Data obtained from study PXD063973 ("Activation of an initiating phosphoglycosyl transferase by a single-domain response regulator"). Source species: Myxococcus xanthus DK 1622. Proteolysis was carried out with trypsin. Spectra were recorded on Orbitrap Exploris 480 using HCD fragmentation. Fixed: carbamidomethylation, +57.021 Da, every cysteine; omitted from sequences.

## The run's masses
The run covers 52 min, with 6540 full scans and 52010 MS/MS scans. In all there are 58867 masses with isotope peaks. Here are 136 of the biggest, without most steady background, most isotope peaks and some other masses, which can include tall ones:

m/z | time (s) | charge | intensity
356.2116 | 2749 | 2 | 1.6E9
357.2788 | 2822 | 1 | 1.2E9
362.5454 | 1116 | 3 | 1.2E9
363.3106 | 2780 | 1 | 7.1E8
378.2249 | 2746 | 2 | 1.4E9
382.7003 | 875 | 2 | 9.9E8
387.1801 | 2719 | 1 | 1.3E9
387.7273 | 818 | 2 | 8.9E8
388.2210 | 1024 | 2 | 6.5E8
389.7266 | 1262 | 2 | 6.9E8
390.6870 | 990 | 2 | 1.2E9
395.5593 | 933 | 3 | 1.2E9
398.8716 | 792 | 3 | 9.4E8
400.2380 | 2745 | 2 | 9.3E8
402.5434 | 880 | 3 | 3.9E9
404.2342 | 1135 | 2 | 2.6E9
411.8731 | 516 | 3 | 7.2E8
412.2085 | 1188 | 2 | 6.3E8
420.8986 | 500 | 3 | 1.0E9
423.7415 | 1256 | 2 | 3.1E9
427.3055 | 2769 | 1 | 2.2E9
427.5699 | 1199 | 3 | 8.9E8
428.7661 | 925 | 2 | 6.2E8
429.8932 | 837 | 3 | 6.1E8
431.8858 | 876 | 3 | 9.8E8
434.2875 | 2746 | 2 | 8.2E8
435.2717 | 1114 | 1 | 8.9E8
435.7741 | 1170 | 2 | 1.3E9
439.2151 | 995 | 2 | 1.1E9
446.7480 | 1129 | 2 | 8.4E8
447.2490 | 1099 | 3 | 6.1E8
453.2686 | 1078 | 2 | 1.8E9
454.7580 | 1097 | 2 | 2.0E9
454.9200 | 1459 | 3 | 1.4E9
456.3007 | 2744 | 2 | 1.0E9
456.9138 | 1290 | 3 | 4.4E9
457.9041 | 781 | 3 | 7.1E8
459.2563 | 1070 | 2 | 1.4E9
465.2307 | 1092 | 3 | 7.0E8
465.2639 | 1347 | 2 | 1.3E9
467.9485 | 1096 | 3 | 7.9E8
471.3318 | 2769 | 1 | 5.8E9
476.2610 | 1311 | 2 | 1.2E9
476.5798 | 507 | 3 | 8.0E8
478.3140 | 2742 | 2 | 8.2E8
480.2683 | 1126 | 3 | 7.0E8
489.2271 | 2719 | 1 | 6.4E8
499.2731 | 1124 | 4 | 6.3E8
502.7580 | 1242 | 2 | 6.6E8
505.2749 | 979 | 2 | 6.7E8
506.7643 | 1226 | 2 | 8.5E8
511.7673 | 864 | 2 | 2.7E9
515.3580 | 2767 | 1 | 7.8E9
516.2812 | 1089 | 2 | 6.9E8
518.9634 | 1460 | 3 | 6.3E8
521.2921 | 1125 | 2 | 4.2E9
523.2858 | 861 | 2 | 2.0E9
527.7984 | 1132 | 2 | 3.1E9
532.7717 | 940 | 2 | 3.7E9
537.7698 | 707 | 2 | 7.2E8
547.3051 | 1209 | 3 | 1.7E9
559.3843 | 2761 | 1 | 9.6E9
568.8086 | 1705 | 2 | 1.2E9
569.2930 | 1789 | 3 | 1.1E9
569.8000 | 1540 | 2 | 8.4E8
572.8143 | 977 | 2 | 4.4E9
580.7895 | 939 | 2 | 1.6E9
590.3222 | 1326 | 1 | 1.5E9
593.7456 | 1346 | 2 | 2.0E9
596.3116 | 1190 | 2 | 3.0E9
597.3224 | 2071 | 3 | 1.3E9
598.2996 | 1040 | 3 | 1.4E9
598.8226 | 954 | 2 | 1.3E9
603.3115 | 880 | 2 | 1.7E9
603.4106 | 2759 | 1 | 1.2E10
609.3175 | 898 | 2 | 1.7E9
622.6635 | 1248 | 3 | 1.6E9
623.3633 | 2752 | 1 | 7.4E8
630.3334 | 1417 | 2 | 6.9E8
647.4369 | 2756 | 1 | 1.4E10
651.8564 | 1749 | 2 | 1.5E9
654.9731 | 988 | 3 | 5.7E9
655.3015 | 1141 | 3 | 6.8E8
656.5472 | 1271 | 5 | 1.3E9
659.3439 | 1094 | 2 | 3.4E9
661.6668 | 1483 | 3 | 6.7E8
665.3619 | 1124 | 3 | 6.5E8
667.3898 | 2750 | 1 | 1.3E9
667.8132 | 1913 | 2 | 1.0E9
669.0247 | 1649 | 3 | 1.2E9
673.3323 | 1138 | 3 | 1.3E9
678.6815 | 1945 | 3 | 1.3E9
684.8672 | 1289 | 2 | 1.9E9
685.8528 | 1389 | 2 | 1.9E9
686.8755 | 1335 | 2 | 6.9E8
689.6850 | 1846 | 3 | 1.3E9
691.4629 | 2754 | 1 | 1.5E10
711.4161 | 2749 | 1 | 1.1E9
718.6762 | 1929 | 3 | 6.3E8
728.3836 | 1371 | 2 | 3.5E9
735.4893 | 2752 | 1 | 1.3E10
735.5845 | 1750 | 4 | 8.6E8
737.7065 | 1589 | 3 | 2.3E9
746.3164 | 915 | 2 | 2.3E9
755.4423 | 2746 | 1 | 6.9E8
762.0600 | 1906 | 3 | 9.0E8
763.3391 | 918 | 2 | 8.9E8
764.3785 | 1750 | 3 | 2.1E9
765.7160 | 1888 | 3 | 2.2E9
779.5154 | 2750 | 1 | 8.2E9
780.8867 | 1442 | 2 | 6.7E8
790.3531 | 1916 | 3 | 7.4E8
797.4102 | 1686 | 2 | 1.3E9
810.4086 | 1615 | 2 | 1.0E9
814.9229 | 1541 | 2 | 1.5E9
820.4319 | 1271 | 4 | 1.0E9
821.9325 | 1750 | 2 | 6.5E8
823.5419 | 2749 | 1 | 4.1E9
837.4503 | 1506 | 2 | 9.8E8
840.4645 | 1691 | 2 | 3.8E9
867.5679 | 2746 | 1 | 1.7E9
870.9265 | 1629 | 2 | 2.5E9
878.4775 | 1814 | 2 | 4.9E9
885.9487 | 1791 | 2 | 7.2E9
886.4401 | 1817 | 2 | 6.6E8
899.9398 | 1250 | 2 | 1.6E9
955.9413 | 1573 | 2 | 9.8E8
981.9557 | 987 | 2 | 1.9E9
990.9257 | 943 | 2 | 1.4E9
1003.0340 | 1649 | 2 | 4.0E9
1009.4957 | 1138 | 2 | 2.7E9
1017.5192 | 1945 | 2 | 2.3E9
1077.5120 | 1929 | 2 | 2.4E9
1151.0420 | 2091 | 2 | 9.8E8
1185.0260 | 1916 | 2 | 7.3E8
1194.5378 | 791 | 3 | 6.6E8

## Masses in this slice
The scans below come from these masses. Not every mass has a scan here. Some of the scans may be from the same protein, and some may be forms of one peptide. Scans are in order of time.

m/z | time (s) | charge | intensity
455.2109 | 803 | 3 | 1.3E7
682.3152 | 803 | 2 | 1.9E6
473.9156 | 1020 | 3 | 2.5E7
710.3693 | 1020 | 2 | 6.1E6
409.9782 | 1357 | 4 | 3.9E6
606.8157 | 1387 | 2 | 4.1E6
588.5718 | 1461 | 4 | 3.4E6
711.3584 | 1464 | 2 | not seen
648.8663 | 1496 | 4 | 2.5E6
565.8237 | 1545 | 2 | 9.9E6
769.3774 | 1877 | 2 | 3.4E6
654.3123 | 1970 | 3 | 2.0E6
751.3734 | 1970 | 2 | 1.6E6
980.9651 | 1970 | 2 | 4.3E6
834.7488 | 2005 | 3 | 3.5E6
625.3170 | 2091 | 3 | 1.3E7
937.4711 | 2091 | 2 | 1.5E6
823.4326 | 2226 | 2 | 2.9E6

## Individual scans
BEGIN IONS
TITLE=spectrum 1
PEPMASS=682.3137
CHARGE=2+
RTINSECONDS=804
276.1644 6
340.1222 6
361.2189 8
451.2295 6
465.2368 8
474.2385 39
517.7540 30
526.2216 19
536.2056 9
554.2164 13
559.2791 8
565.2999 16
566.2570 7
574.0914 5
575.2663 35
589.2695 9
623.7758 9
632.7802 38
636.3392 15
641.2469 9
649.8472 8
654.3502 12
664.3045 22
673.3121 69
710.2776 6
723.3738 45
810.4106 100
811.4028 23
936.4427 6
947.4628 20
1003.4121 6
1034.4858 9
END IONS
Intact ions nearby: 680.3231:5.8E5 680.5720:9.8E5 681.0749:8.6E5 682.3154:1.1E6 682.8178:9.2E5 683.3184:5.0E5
ID: VDDSHSSAGFSVR
P(correct): 0.99
Alternatives: nothing close
From: YceI-like family protein (MXAN_5877, Q1D009)
Labelled peaks:
340.1222,int DSH
361.2189,y(3)
465.2368,y(9)-H2O²⁺
474.2385,y(9)²⁺
517.7540,y(10)²⁺
526.2216,a(5)
536.2056,b(5)-H2O
554.2164,b(5)
565.2999,y(5)
566.2570,y(11)-H2O²⁺
575.2663,y(11)²⁺
623.7758,y(12)-H2O²⁺
632.7802,y(12)²⁺
636.3392,y(6)
641.2469,b(6)
673.3121,p-H2O²⁺
710.2776,b(7)-H2O
723.3738,y(7)
810.4106,y(8)
947.4628,y(9)
1003.4121,b(10)
1034.4858,y(10)

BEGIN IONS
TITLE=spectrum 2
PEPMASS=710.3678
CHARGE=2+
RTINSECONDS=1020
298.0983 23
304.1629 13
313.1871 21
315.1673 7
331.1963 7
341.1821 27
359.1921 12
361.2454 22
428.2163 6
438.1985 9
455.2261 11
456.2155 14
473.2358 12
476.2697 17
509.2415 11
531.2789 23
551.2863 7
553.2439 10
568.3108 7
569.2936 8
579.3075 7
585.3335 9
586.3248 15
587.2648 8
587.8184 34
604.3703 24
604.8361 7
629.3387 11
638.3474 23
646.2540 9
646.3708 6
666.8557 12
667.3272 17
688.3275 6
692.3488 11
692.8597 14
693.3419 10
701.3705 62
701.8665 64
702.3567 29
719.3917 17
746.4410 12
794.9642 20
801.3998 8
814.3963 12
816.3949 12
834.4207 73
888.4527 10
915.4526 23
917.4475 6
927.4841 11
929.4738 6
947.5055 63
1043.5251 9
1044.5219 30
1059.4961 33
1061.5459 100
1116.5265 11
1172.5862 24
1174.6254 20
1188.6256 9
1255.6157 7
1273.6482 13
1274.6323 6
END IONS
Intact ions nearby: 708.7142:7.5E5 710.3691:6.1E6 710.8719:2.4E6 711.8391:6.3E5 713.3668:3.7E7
ID: SGTLNLDDKDITK
P(correct): 0.99
Alternatives: nothing close
From: YceI-like family protein (MXAN_5877, Q1D009)
Labelled peaks:
331.1963,a(4)
341.1821,b(4)-H2O
359.1921,b(4)
361.2454,y(3)
455.2261,b(5)-H2O
456.2155,b(5)-NH3
473.2358,b(5)
476.2697,y(4)
531.2789,y(9)²⁺
568.3108,b(6)-H2O
569.2936,b(6)-NH3
579.3075,y(10)-NH3²⁺
586.3248,b(6)
587.8184,y(10)²⁺
604.3703,y(5)
629.3387,y(11)-H2O²⁺
638.3474,y(11)²⁺
666.8557,y(12)²⁺
701.3705,p-H2O²⁺
701.8665,p-NH3²⁺
702.3567,y(6)-NH3
719.3917,y(6)
834.4207,y(7)
947.5055,y(8)
1043.5251,y(9)-H2O
1044.5219,y(9)-NH3
1059.4961,b(10)
1061.5459,y(9)
1172.5862,b(11)
1174.6254,y(10)
1255.6157,b(12)-H2O
1273.6482,b(12)

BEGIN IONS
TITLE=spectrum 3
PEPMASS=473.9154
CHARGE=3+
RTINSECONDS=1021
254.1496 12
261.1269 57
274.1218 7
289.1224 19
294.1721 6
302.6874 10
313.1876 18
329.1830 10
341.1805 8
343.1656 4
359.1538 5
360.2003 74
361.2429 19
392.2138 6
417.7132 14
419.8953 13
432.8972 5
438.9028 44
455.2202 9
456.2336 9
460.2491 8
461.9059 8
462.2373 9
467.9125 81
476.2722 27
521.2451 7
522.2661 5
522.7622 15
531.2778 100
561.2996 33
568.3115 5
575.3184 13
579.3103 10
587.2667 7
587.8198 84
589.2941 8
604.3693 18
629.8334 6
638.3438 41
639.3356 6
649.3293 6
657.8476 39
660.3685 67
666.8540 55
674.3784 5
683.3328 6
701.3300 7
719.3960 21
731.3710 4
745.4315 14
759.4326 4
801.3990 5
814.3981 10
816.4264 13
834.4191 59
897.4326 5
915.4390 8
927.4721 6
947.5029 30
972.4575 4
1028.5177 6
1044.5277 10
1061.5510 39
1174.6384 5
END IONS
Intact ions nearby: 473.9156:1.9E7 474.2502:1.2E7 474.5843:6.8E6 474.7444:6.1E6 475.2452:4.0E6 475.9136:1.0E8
Same neutral mass as scan 2, at another charge and at about the same time. Recurring here: scan 2's y(7), y(8), y(9), y(9)²⁺, y(10), y(10)²⁺, y(11)²⁺ and y(12)²⁺.
ID: SGTLNLDDKDITK
P(correct): 0.99
Alternatives: nothing close
From: YceI-like family protein (MXAN_5877, Q1D009)
Labelled peaks:
294.1721,y(5)-NH3²⁺
302.6874,y(5)²⁺
329.1830,int TLN
341.1805,b(4)-H2O
359.1538,int DDK
360.2003,y(6)²⁺
361.2429,y(3)
392.2138,y(10)³⁺
417.7132,y(7)²⁺
455.2202,b(5)-H2O
467.9125,p-H2O³⁺
476.2722,y(4)
521.2451,b(10)-H2O²⁺
522.2661,y(9)-H2O²⁺
522.7622,y(9)-NH3²⁺
531.2778,y(9)²⁺
568.3115,b(6)-H2O
579.3103,y(10)-NH3²⁺
587.8198,y(10)²⁺
604.3693,y(5)
629.8334,y(11)-NH3²⁺
638.3438,y(11)²⁺
657.8476,y(12)-H2O²⁺
666.8540,y(12)²⁺
683.3328,b(7)-H2O
719.3960,y(6)
834.4191,y(7)
947.5029,y(8)
1044.5277,y(9)-NH3
1061.5510,y(9)
1174.6384,y(10)

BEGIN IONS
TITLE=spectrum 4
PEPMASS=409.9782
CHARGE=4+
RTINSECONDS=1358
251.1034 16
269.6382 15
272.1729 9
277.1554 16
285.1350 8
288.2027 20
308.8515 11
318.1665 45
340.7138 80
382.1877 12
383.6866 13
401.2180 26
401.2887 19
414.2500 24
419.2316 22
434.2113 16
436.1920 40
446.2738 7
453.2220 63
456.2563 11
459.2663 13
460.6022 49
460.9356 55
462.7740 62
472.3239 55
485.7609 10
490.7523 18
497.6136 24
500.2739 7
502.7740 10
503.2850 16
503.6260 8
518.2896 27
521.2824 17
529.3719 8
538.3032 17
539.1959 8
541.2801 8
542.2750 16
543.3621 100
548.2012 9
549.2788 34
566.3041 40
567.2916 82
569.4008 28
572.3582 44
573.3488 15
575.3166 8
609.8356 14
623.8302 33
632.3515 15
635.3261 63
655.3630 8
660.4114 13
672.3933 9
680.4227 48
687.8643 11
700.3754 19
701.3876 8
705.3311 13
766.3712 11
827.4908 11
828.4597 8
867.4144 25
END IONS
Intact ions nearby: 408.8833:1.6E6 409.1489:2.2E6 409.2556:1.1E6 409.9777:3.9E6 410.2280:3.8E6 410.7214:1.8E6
ID: EQGRLEPFHAALLR
P(correct): 0.99
Alternatives: nothing close
From: Thioredoxin domain protein (MXAN_6602, Q1CY02)
Labelled peaks:
285.1350,int FH
288.2027,y(2)
308.8515,y(8)³⁺
340.7138,y(6)²⁺
382.1877,int PFH
401.2887,y(3)
414.2500,y(7)²⁺
453.2220,b(4)-H2O
456.2563,int GRLE
460.6022,y(12)³⁺
460.9356,y(12)³⁺ isotope
462.7740,y(8)²⁺
472.3239,y(4)
503.2850,y(13)³⁺
518.2896,y(9)-H2O²⁺
543.3621,y(5)
566.3041,b(5)-H2O
567.2916,b(5)-NH3
680.4227,y(6)
827.4908,y(7)

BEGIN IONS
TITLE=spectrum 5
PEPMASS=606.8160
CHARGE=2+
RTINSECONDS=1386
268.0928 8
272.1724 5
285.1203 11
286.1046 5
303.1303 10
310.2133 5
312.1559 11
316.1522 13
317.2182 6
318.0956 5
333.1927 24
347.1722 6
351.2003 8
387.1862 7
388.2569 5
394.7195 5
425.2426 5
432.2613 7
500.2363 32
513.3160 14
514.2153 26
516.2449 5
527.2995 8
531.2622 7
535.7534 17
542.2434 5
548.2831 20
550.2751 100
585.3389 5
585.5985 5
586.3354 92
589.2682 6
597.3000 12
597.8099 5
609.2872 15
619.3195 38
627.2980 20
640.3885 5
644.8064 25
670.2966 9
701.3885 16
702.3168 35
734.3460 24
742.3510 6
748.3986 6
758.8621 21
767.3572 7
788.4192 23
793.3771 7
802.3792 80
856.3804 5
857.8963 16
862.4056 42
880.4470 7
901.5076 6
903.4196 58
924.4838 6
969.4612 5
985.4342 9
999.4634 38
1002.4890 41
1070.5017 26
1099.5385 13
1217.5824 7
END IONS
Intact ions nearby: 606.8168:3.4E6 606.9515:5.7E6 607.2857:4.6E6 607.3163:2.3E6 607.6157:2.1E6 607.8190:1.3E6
ID: LPVDSDPGVWK
P(correct): 0.99
Alternatives: nothing close
From: Lipoprotein (MXAN_7089, Q1CWM1)
Labelled peaks:
310.2133,b(3)
312.1559,int PVD
318.0956,int DSD
333.1927,y(2)
425.2426,b(4)
432.2613,y(3)
514.2153,int PVDSD
550.2751,y(10)²⁺
586.3354,y(5)
597.8099,p-H2O²⁺
609.2872,b(6)-H2O
627.2980,b(6)
880.4470,b(9)
903.4196,y(8)
1002.4890,y(9)
1099.5385,y(10)
Probably mixed in: SQSLDAFAHQDAPFER (3+), giving b(3) 303.1303, y(4) 548.2831, y(5) 619.3195, y(6) 734.3460, y(7) 862.4056, y(8) 999.4634, y(9) 1070.5017

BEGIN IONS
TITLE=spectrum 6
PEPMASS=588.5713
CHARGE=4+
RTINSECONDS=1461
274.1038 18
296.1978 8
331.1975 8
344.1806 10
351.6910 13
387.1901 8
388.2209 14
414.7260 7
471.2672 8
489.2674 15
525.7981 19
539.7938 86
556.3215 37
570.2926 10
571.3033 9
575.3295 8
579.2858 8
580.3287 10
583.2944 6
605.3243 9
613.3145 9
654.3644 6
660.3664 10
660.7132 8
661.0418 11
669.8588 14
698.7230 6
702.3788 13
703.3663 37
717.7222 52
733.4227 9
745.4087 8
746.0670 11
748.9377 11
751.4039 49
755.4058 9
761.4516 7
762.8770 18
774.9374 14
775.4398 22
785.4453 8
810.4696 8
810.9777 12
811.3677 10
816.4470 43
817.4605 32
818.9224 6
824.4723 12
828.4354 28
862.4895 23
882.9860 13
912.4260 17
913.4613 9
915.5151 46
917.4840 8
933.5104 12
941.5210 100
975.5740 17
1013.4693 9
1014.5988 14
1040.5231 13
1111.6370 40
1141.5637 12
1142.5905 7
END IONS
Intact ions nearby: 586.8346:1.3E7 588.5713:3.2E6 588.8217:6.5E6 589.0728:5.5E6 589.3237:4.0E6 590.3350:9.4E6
ID: VTGDLTMHGVTKPVVLDVTGPSK
P(correct): 0.99
Alternatives: nothing close
From: YceI-like family protein (MXAN_5877, Q1D009)
Labelled peaks:
274.1038,int TGD
296.1978,int PVV
331.1975,y(3)
387.1901,int TGDL
388.2209,y(4)
489.2674,y(5)
556.3215,y(11)²⁺
571.3033,y(6)-NH3
660.3664,y(19)³⁺
703.3663,y(7)
717.7222,y(21)³⁺
748.9377,y(15)²⁺
751.4039,y(22)³⁺
816.4470,y(8)
817.4605,y(16)²⁺
882.9860,y(17)²⁺
912.4260,b(9)
915.5151,y(9)
933.5104,y(18)²⁺
1111.6370,y(11)

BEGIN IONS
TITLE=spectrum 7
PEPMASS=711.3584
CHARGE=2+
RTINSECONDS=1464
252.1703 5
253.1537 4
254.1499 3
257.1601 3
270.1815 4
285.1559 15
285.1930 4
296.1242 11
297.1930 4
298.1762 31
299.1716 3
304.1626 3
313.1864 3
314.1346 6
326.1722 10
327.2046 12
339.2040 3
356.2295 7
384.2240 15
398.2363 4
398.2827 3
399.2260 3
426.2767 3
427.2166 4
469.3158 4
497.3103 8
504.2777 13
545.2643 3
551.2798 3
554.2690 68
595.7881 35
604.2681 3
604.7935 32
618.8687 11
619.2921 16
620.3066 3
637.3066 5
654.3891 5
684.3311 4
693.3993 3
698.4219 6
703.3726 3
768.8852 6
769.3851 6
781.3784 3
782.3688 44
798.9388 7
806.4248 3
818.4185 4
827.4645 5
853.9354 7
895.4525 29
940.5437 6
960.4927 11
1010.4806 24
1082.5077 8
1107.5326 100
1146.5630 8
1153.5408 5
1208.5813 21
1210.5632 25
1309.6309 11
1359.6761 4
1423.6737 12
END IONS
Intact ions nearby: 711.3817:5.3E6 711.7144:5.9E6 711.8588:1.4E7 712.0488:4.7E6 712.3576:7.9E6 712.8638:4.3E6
ID: no confident match
Some peaks fit a peptide that may have been co-isolated: LVGGVAVINVGAATETEM[Oxidation]KEK (3+), giving b(3) 270.1815, b(4) 327.2046, b(6) 497.3103, y(6) 781.3784, y(9) 1082.5077, y(10) 1153.5408, y(11) 1210.5632, y(12) 1309.6309, y(13) 1423.6737

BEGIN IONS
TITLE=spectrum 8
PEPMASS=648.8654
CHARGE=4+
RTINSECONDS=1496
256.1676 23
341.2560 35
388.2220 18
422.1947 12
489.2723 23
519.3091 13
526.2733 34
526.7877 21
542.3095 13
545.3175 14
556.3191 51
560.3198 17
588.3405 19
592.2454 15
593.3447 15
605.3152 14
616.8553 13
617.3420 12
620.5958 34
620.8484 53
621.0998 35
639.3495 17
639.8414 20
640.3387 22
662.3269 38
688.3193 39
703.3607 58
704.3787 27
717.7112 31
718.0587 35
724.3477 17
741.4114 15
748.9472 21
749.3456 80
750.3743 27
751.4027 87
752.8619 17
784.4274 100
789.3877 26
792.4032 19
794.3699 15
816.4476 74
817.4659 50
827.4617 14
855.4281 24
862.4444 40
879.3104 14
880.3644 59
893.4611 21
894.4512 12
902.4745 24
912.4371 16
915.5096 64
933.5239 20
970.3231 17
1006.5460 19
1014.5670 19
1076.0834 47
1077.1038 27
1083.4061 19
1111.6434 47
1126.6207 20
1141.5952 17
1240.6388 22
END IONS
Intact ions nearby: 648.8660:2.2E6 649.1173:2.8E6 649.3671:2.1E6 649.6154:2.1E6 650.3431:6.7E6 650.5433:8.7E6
Against scan 6, this peptide measures about 241.18 Da heavier. Recurring here: that scan's y(9), y(11), y(11)²⁺, y(15)²⁺, y(16)²⁺, y(18)²⁺, y(21)³⁺ and y(22)³⁺.
ID: LKVTGDLTMHGVTKPVVLDVTGPSK
P(correct): 0.99
Alternatives: nothing close
From: YceI-like family protein (MXAN_5877, Q1D009)
Labelled peaks:
341.2560,b(3)
388.2220,y(4)
489.2723,y(5)
545.3175,y(16)³⁺
556.3191,y(11)²⁺
588.3405,y(6)
620.5958,y(24)⁴⁺
620.8484,y(24)⁴⁺ isotope
621.0998,y(24)⁴⁺ 2nd isotope
703.3607,y(7)
717.7112,y(21)³⁺
741.4114,b(14)²⁺
748.9472,y(15)²⁺
751.4027,y(22)³⁺
784.4274,y(23)³⁺
816.4476,y(8)
817.4659,y(16)²⁺
915.5096,y(9)
933.5239,y(18)²⁺
1014.5670,y(10)
1076.0834,y(21)²⁺
1111.6434,y(11)
1126.6207,y(22)²⁺

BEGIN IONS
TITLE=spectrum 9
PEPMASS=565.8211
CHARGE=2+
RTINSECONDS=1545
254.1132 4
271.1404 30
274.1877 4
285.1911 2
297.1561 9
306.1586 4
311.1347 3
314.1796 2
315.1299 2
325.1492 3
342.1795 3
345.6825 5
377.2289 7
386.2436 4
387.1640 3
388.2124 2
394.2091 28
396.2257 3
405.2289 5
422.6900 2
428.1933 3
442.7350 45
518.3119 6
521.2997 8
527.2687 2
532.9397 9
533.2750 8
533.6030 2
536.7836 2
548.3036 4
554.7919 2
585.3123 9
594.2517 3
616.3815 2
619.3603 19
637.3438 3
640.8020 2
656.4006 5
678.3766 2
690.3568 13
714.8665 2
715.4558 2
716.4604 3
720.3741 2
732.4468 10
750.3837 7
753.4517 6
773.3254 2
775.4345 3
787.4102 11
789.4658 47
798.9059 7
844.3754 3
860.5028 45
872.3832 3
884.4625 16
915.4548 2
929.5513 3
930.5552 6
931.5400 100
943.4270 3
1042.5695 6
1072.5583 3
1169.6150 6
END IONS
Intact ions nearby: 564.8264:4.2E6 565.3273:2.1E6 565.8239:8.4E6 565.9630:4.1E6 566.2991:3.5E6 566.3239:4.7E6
ID: AQAAGLTLVMR
P(correct): 0.99
Alternatives: nothing close
From: Thioredoxin domain protein (MXAN_6602, Q1CY02)
Labelled peaks:
254.1132,b(3)-NH3
271.1404,b(3)
306.1586,y(2)
325.1492,b(4)-NH3
342.1795,b(4)
405.2289,y(3)
518.3119,y(4)
521.2997,y(10)-H2O²⁺
619.3603,y(5)
732.4468,y(6)
789.4658,y(7)
860.5028,y(8)
931.5400,y(9)
1042.5695,y(10)-NH3

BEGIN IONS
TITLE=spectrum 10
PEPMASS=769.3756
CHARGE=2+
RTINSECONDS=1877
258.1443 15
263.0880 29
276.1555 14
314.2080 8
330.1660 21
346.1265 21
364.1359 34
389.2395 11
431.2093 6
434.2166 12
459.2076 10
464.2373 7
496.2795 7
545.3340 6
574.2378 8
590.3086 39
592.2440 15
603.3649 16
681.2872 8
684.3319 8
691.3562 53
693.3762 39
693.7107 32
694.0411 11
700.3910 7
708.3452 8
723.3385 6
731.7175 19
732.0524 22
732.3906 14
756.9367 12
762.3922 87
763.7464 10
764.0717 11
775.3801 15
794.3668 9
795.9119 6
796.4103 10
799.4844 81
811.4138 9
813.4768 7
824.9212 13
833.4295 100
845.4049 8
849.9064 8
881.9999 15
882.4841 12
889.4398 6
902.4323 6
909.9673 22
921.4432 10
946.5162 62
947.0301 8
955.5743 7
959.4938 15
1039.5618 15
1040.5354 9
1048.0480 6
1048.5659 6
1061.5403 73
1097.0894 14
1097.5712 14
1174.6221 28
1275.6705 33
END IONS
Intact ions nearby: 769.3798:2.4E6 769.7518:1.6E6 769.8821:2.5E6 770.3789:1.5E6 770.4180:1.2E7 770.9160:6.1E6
ID: MMTLDLAATGVCVR
P(correct): 0.90
Alternatives: nothing close
From: Lipoprotein (MXAN_7089, Q1CWM1)
Labelled peaks:
258.1443,int TGV
263.0880,b(2)
330.1660,int TLD
346.1265,b(3)-H2O
364.1359,b(3)
434.2166,y(3)
459.2076,b(4)-H2O
574.2378,b(5)-H2O
590.3086,y(5)
592.2440,b(5)
691.3562,y(6)
762.3922,y(7)
833.4295,y(8)
946.5162,y(9)
1061.5403,y(10)
1174.6221,y(11)
1275.6705,y(12)

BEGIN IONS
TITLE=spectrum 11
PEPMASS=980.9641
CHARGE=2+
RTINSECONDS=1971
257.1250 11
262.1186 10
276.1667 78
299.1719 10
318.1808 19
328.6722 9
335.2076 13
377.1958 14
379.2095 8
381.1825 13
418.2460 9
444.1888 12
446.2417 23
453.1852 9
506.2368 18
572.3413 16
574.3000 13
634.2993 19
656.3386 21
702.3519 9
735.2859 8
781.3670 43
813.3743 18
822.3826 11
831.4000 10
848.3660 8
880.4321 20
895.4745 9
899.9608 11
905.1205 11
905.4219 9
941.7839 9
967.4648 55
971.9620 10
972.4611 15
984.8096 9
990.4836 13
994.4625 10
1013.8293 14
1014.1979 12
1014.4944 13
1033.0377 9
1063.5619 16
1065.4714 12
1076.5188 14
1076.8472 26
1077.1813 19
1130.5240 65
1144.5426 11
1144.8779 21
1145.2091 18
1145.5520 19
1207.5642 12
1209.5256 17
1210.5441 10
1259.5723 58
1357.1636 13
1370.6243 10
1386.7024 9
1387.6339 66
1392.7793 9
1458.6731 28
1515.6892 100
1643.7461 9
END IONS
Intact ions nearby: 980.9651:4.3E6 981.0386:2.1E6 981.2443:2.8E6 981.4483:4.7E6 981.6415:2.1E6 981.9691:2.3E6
ID: FGLQGAQEYSVFQEAMR
P(correct): 0.99
Alternatives: nothing close
From: Thioredoxin domain protein (MXAN_6602, Q1CY02)
Labelled peaks:
257.1250,int QGA
299.1719,int GLQ
318.1808,b(3)
377.1958,y(3)
418.2460,a(4)
446.2417,b(4)
506.2368,y(4)
574.3000,b(6)
634.2993,y(5)
702.3519,b(7)
781.3670,y(6)
822.3826,y(14)²⁺
831.4000,b(8)
880.4321,y(7)
967.4648,y(8)
971.9620,p-H2O²⁺
972.4611,p-NH3²⁺
994.4625,b(9)
1130.5240,y(9)
1259.5723,y(10)
1370.6243,y(11)-NH3
1387.6339,y(11)
1458.6731,y(12)
1515.6892,y(13)
1643.7461,y(14)

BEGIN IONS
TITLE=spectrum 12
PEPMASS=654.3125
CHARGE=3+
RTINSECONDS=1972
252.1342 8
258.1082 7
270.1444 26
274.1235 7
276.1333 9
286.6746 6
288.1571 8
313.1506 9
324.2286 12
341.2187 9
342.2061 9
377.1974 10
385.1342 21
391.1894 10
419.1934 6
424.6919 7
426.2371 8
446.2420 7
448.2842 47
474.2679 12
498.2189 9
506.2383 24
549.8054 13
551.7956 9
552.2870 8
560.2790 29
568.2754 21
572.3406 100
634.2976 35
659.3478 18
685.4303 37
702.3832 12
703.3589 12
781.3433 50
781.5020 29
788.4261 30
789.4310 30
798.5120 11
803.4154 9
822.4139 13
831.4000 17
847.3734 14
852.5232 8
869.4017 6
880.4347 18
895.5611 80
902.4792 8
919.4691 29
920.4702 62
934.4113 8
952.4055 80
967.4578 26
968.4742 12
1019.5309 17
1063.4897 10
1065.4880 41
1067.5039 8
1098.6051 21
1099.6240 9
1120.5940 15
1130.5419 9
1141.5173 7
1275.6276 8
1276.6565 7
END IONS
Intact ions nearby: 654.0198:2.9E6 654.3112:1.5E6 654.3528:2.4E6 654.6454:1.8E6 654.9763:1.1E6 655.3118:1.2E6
Same neutral mass as scan 11, in a different charge state and at about the same time. Shared peaks include scan 11's b(4), b(8), y(3), y(4), y(5), y(7), y(8) and y(9).
ID: FGLQGAQEYSVFQEAMR
P(correct): 0.90
Alternatives: nothing close
From: Thioredoxin domain protein (MXAN_6602, Q1CY02)
Labelled peaks:
377.1974,y(3)
391.1894,y(6)²⁺
446.2420,b(4)
506.2383,y(4)
634.2976,y(5)
831.4000,b(8)
880.4347,y(7)
967.4578,y(8)
1063.4897,b(10)-H2O
1130.5419,y(9)
Probably mixed in: KYEFPGDDIPIIPGSALK (3+), giving b(4) 568.2754, y(6) 572.3406, y(8) 798.5120, y(9) 895.5611, b(8) 952.4055, b(9) 1065.4880, b(11) 1275.6276

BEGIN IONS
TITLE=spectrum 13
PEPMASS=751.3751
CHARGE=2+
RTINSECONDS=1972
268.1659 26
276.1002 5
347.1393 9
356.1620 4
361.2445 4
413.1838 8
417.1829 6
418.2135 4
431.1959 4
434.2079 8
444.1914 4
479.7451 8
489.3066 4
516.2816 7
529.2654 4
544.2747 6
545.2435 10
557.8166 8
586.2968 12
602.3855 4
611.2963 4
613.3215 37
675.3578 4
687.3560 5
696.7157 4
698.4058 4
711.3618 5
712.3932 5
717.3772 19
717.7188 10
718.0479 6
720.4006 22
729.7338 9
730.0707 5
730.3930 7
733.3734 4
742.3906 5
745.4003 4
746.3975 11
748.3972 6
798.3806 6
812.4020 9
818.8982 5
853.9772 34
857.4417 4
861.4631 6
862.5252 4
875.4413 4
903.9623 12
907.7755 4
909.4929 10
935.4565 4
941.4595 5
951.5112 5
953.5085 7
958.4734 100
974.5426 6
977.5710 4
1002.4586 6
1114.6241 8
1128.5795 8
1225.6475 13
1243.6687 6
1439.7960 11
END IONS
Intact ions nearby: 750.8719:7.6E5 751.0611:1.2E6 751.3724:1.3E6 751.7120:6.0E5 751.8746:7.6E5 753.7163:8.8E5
ID: EFPGLPDAGSGWIR
P(correct): 0.90
Alternatives: nothing close
From: Uncharacterized protein (MXAN_7426, Q1CVP1)
Labelled peaks:
268.1659,int PGL
356.1620,b(3)-H2O
413.1838,b(4)-H2O
431.1959,b(4)
479.7451,y(9)²⁺
516.2816,a(5)
544.2747,b(5)
613.3215,y(12)²⁺
675.3578,y(6)
746.3975,y(7)
941.4595,y(9)-NH3
958.4734,y(9)
1128.5795,y(11)
1225.6475,y(12)

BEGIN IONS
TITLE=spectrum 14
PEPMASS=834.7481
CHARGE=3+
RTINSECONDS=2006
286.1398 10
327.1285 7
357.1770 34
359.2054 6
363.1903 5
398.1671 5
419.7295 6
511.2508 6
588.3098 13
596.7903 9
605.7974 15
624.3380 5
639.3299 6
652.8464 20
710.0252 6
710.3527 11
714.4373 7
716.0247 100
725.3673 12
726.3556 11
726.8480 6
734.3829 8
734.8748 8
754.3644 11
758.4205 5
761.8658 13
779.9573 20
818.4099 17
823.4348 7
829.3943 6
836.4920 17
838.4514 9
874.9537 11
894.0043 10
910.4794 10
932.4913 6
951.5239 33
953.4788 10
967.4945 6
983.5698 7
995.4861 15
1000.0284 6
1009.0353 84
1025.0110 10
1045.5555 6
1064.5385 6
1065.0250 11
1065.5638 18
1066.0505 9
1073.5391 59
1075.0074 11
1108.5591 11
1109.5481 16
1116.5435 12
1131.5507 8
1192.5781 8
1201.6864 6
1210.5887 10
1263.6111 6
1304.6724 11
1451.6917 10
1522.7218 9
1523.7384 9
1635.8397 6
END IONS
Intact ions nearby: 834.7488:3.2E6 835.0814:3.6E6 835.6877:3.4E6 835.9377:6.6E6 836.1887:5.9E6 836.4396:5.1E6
ID: not identified
Some peaks fit a peptide that may have been co-isolated: AGLDPNNALLASTFYDLHTQSPR (3+), giving b(4) 357.1770, y(3) 359.2054, y(5) 588.3098, y(6) 725.3673, y(7) 838.4514, y(8) 953.4788, y(9) 1116.5435, y(10) 1263.6111, y(12) 1451.6917, y(13) 1522.7218

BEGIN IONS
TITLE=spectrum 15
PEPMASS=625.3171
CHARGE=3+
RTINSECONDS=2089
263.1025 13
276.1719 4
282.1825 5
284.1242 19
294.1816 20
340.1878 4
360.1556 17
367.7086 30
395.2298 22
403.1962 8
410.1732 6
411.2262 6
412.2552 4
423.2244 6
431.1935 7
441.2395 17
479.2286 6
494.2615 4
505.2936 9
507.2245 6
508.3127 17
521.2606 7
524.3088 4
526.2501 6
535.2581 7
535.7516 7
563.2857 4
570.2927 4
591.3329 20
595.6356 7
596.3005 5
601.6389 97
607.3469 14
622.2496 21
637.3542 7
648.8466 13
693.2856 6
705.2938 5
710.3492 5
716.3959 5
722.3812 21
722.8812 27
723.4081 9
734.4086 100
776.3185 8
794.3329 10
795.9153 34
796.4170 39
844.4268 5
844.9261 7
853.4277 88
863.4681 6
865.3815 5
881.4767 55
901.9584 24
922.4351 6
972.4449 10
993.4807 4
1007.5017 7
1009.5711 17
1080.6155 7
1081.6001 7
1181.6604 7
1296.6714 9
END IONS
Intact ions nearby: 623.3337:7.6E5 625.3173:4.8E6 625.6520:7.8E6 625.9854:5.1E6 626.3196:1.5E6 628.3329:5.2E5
ID: APDFFDTAKFPEITFK
P(correct): 0.99
Alternatives: nothing close
From: YceI-like family protein (MXAN_5877, Q1D009)
Labelled peaks:
263.1025,int DF
276.1719,y(2)-H2O
284.1242,b(3)
294.1816,y(2)
340.1878,int PEI
360.1556,int PDF
367.7086,y(6)²⁺
395.2298,y(3)
403.1962,a(4)
410.1732,int DFF
431.1935,b(4)
441.2395,y(7)²⁺
505.2936,y(8)²⁺
507.2245,int PDFF
508.3127,y(4)
591.3329,y(10)²⁺
601.6389,y(15)³⁺
622.2496,int PDFFD
637.3542,y(5)
648.8466,y(11)²⁺
693.2856,b(6)
716.3959,y(6)-H2O
722.3812,y(12)²⁺
722.8812,y(12)²⁺ isotope
734.4086,y(6)
776.3185,b(7)-H2O
794.3329,b(7)
795.9153,y(13)²⁺
796.4170,y(13)²⁺ isotope
844.4268,y(14)-H2O²⁺
844.9261,y(14)-NH3²⁺
853.4277,y(14)²⁺
863.4681,y(7)-H2O
865.3815,b(8)
881.4767,y(7)
901.9584,y(15)²⁺
993.4807,b(9)
1009.5711,y(8)
1080.6155,y(9)
1181.6604,y(10)
1296.6714,y(11)

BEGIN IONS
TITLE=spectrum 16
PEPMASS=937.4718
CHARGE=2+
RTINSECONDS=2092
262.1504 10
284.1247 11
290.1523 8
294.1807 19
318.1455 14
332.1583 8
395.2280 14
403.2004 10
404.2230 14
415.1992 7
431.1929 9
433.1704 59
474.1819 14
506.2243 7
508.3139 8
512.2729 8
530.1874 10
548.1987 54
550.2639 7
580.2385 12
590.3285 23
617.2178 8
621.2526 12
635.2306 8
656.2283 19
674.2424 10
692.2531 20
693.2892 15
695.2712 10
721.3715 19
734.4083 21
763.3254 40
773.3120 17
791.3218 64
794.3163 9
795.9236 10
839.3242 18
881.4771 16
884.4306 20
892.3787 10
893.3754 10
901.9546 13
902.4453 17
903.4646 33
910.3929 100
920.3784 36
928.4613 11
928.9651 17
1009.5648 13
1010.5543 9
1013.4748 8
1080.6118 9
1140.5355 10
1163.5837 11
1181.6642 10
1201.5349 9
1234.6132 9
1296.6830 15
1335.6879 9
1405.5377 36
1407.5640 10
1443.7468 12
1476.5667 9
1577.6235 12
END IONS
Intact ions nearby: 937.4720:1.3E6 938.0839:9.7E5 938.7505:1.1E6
Same neutral mass as scan 15, in a different charge state and at about the same time. The peaks in common include that scan's y(4), y(6), y(7), y(8), y(9), y(10), y(11) and y(15)²⁺.
ID: APDFFDTAKFPEITFK
P(correct): 0.99
Alternatives: nothing close
From: YceI-like family protein (MXAN_5877, Q1D009)
Labelled peaks:
284.1247,b(3)
294.1807,y(2)
395.2280,y(3)
403.2004,a(4)
431.1929,b(4)
508.3139,y(4)
693.2892,b(6)
734.4083,y(6)
881.4771,y(7)
901.9546,y(15)²⁺
928.4613,p-H2O²⁺
928.9651,p-NH3²⁺
1009.5648,y(8)
1080.6118,y(9)
1140.5355,b(10)
1181.6642,y(10)
1296.6830,y(11)
1443.7468,y(12)

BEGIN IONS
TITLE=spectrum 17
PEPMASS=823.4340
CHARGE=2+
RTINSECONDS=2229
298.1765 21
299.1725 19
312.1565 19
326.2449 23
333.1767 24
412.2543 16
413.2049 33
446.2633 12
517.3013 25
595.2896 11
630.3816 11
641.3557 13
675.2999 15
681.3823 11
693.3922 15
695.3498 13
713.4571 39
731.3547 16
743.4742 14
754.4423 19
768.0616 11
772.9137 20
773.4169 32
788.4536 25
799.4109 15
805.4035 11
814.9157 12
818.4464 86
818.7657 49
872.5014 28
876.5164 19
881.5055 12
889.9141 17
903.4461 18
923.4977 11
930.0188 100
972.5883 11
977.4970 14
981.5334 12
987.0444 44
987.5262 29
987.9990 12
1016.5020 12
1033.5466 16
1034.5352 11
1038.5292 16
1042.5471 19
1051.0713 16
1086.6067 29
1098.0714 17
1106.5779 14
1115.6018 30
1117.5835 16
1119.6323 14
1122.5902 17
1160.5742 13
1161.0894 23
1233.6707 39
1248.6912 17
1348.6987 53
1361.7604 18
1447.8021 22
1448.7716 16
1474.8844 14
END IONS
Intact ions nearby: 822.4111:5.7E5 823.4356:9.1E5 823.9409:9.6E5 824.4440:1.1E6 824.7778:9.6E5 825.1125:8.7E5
ID: TPVDFDVEILALDAK
P(correct): 0.99
Alternatives: nothing close
From: Lipoprotein (MXAN_2660, Q1D8Z4)
Labelled peaks:
298.1765,b(3)
312.1565,int PVD
333.1767,y(3)
413.2049,b(4)
446.2633,y(4)
517.3013,y(5)
630.3816,y(6)
675.2999,b(6)
743.4742,y(7)
772.9137,y(14)²⁺
773.4169,y(14)²⁺ isotope
814.9157,p-NH3²⁺
872.5014,y(8)
1016.5020,b(9)
1086.6067,y(10)
1233.6707,y(11)
1348.6987,y(12)

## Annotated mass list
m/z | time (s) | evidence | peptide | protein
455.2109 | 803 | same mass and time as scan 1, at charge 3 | VDDSHSSAGFSVR | YceI-like family protein (Q1D009)
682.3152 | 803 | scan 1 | VDDSHSSAGFSVR | YceI-like family protein (Q1D009)
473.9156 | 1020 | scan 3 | SGTLNLDDKDITK | YceI-like family protein (Q1D009)
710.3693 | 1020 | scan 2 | SGTLNLDDKDITK | YceI-like family protein (Q1D009)
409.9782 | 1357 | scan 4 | EQGRLEPFHAALLR | Thioredoxin domain protein (Q1CY02)
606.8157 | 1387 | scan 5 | LPVDSDPGVWK | Lipoprotein (Q1CWM1)
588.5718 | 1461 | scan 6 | VTGDLTMHGVTKPVVLDVTGPSK | YceI-like family protein (Q1D009)
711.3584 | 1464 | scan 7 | unknown | -
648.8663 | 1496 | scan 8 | LKVTGDLTMHGVTKPVVLDVTGPSK | YceI-like family protein (Q1D009)
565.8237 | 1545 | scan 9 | AQAAGLTLVMR | Thioredoxin domain protein (Q1CY02)
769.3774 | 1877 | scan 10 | MMTLDLAATGVCVR | Lipoprotein (Q1CWM1)
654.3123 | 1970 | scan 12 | FGLQGAQEYSVFQEAMR | Thioredoxin domain protein (Q1CY02)
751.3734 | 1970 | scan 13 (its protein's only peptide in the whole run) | EFPGLPDAGSGWIR | Uncharacterized protein (Q1CVP1) (rests on one peptide)
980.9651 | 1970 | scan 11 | FGLQGAQEYSVFQEAMR | Thioredoxin domain protein (Q1CY02)
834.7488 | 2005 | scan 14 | unknown | -
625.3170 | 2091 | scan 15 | APDFFDTAKFPEITFK | YceI-like family protein (Q1D009)
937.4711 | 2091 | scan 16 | APDFFDTAKFPEITFK | YceI-like family protein (Q1D009)
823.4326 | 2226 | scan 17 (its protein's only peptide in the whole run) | TPVDFDVEILALDAK | Lipoprotein (Q1D8Z4) (rests on one peptide)

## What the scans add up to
- Scans 1, 2, 3, 6, 8, 15 and 16: 5 peptides of YceI-like family protein (MXAN_5877, Q1D009). These scans cover residues 26-38, 53-65, 90-105 and 117-141 of its 204 residues.
- Scans 4, 9, 11 and 12: 3 peptides of Thioredoxin domain protein (MXAN_6602, Q1CY02). These scans cover residues 85-95, 113-126 and 192-208 of its 218 residues.
- Scans 5 and 10: 2 peptides of Lipoprotein (MXAN_7089, Q1CWM1). These scans cover residues 143-167 of its 206 residues.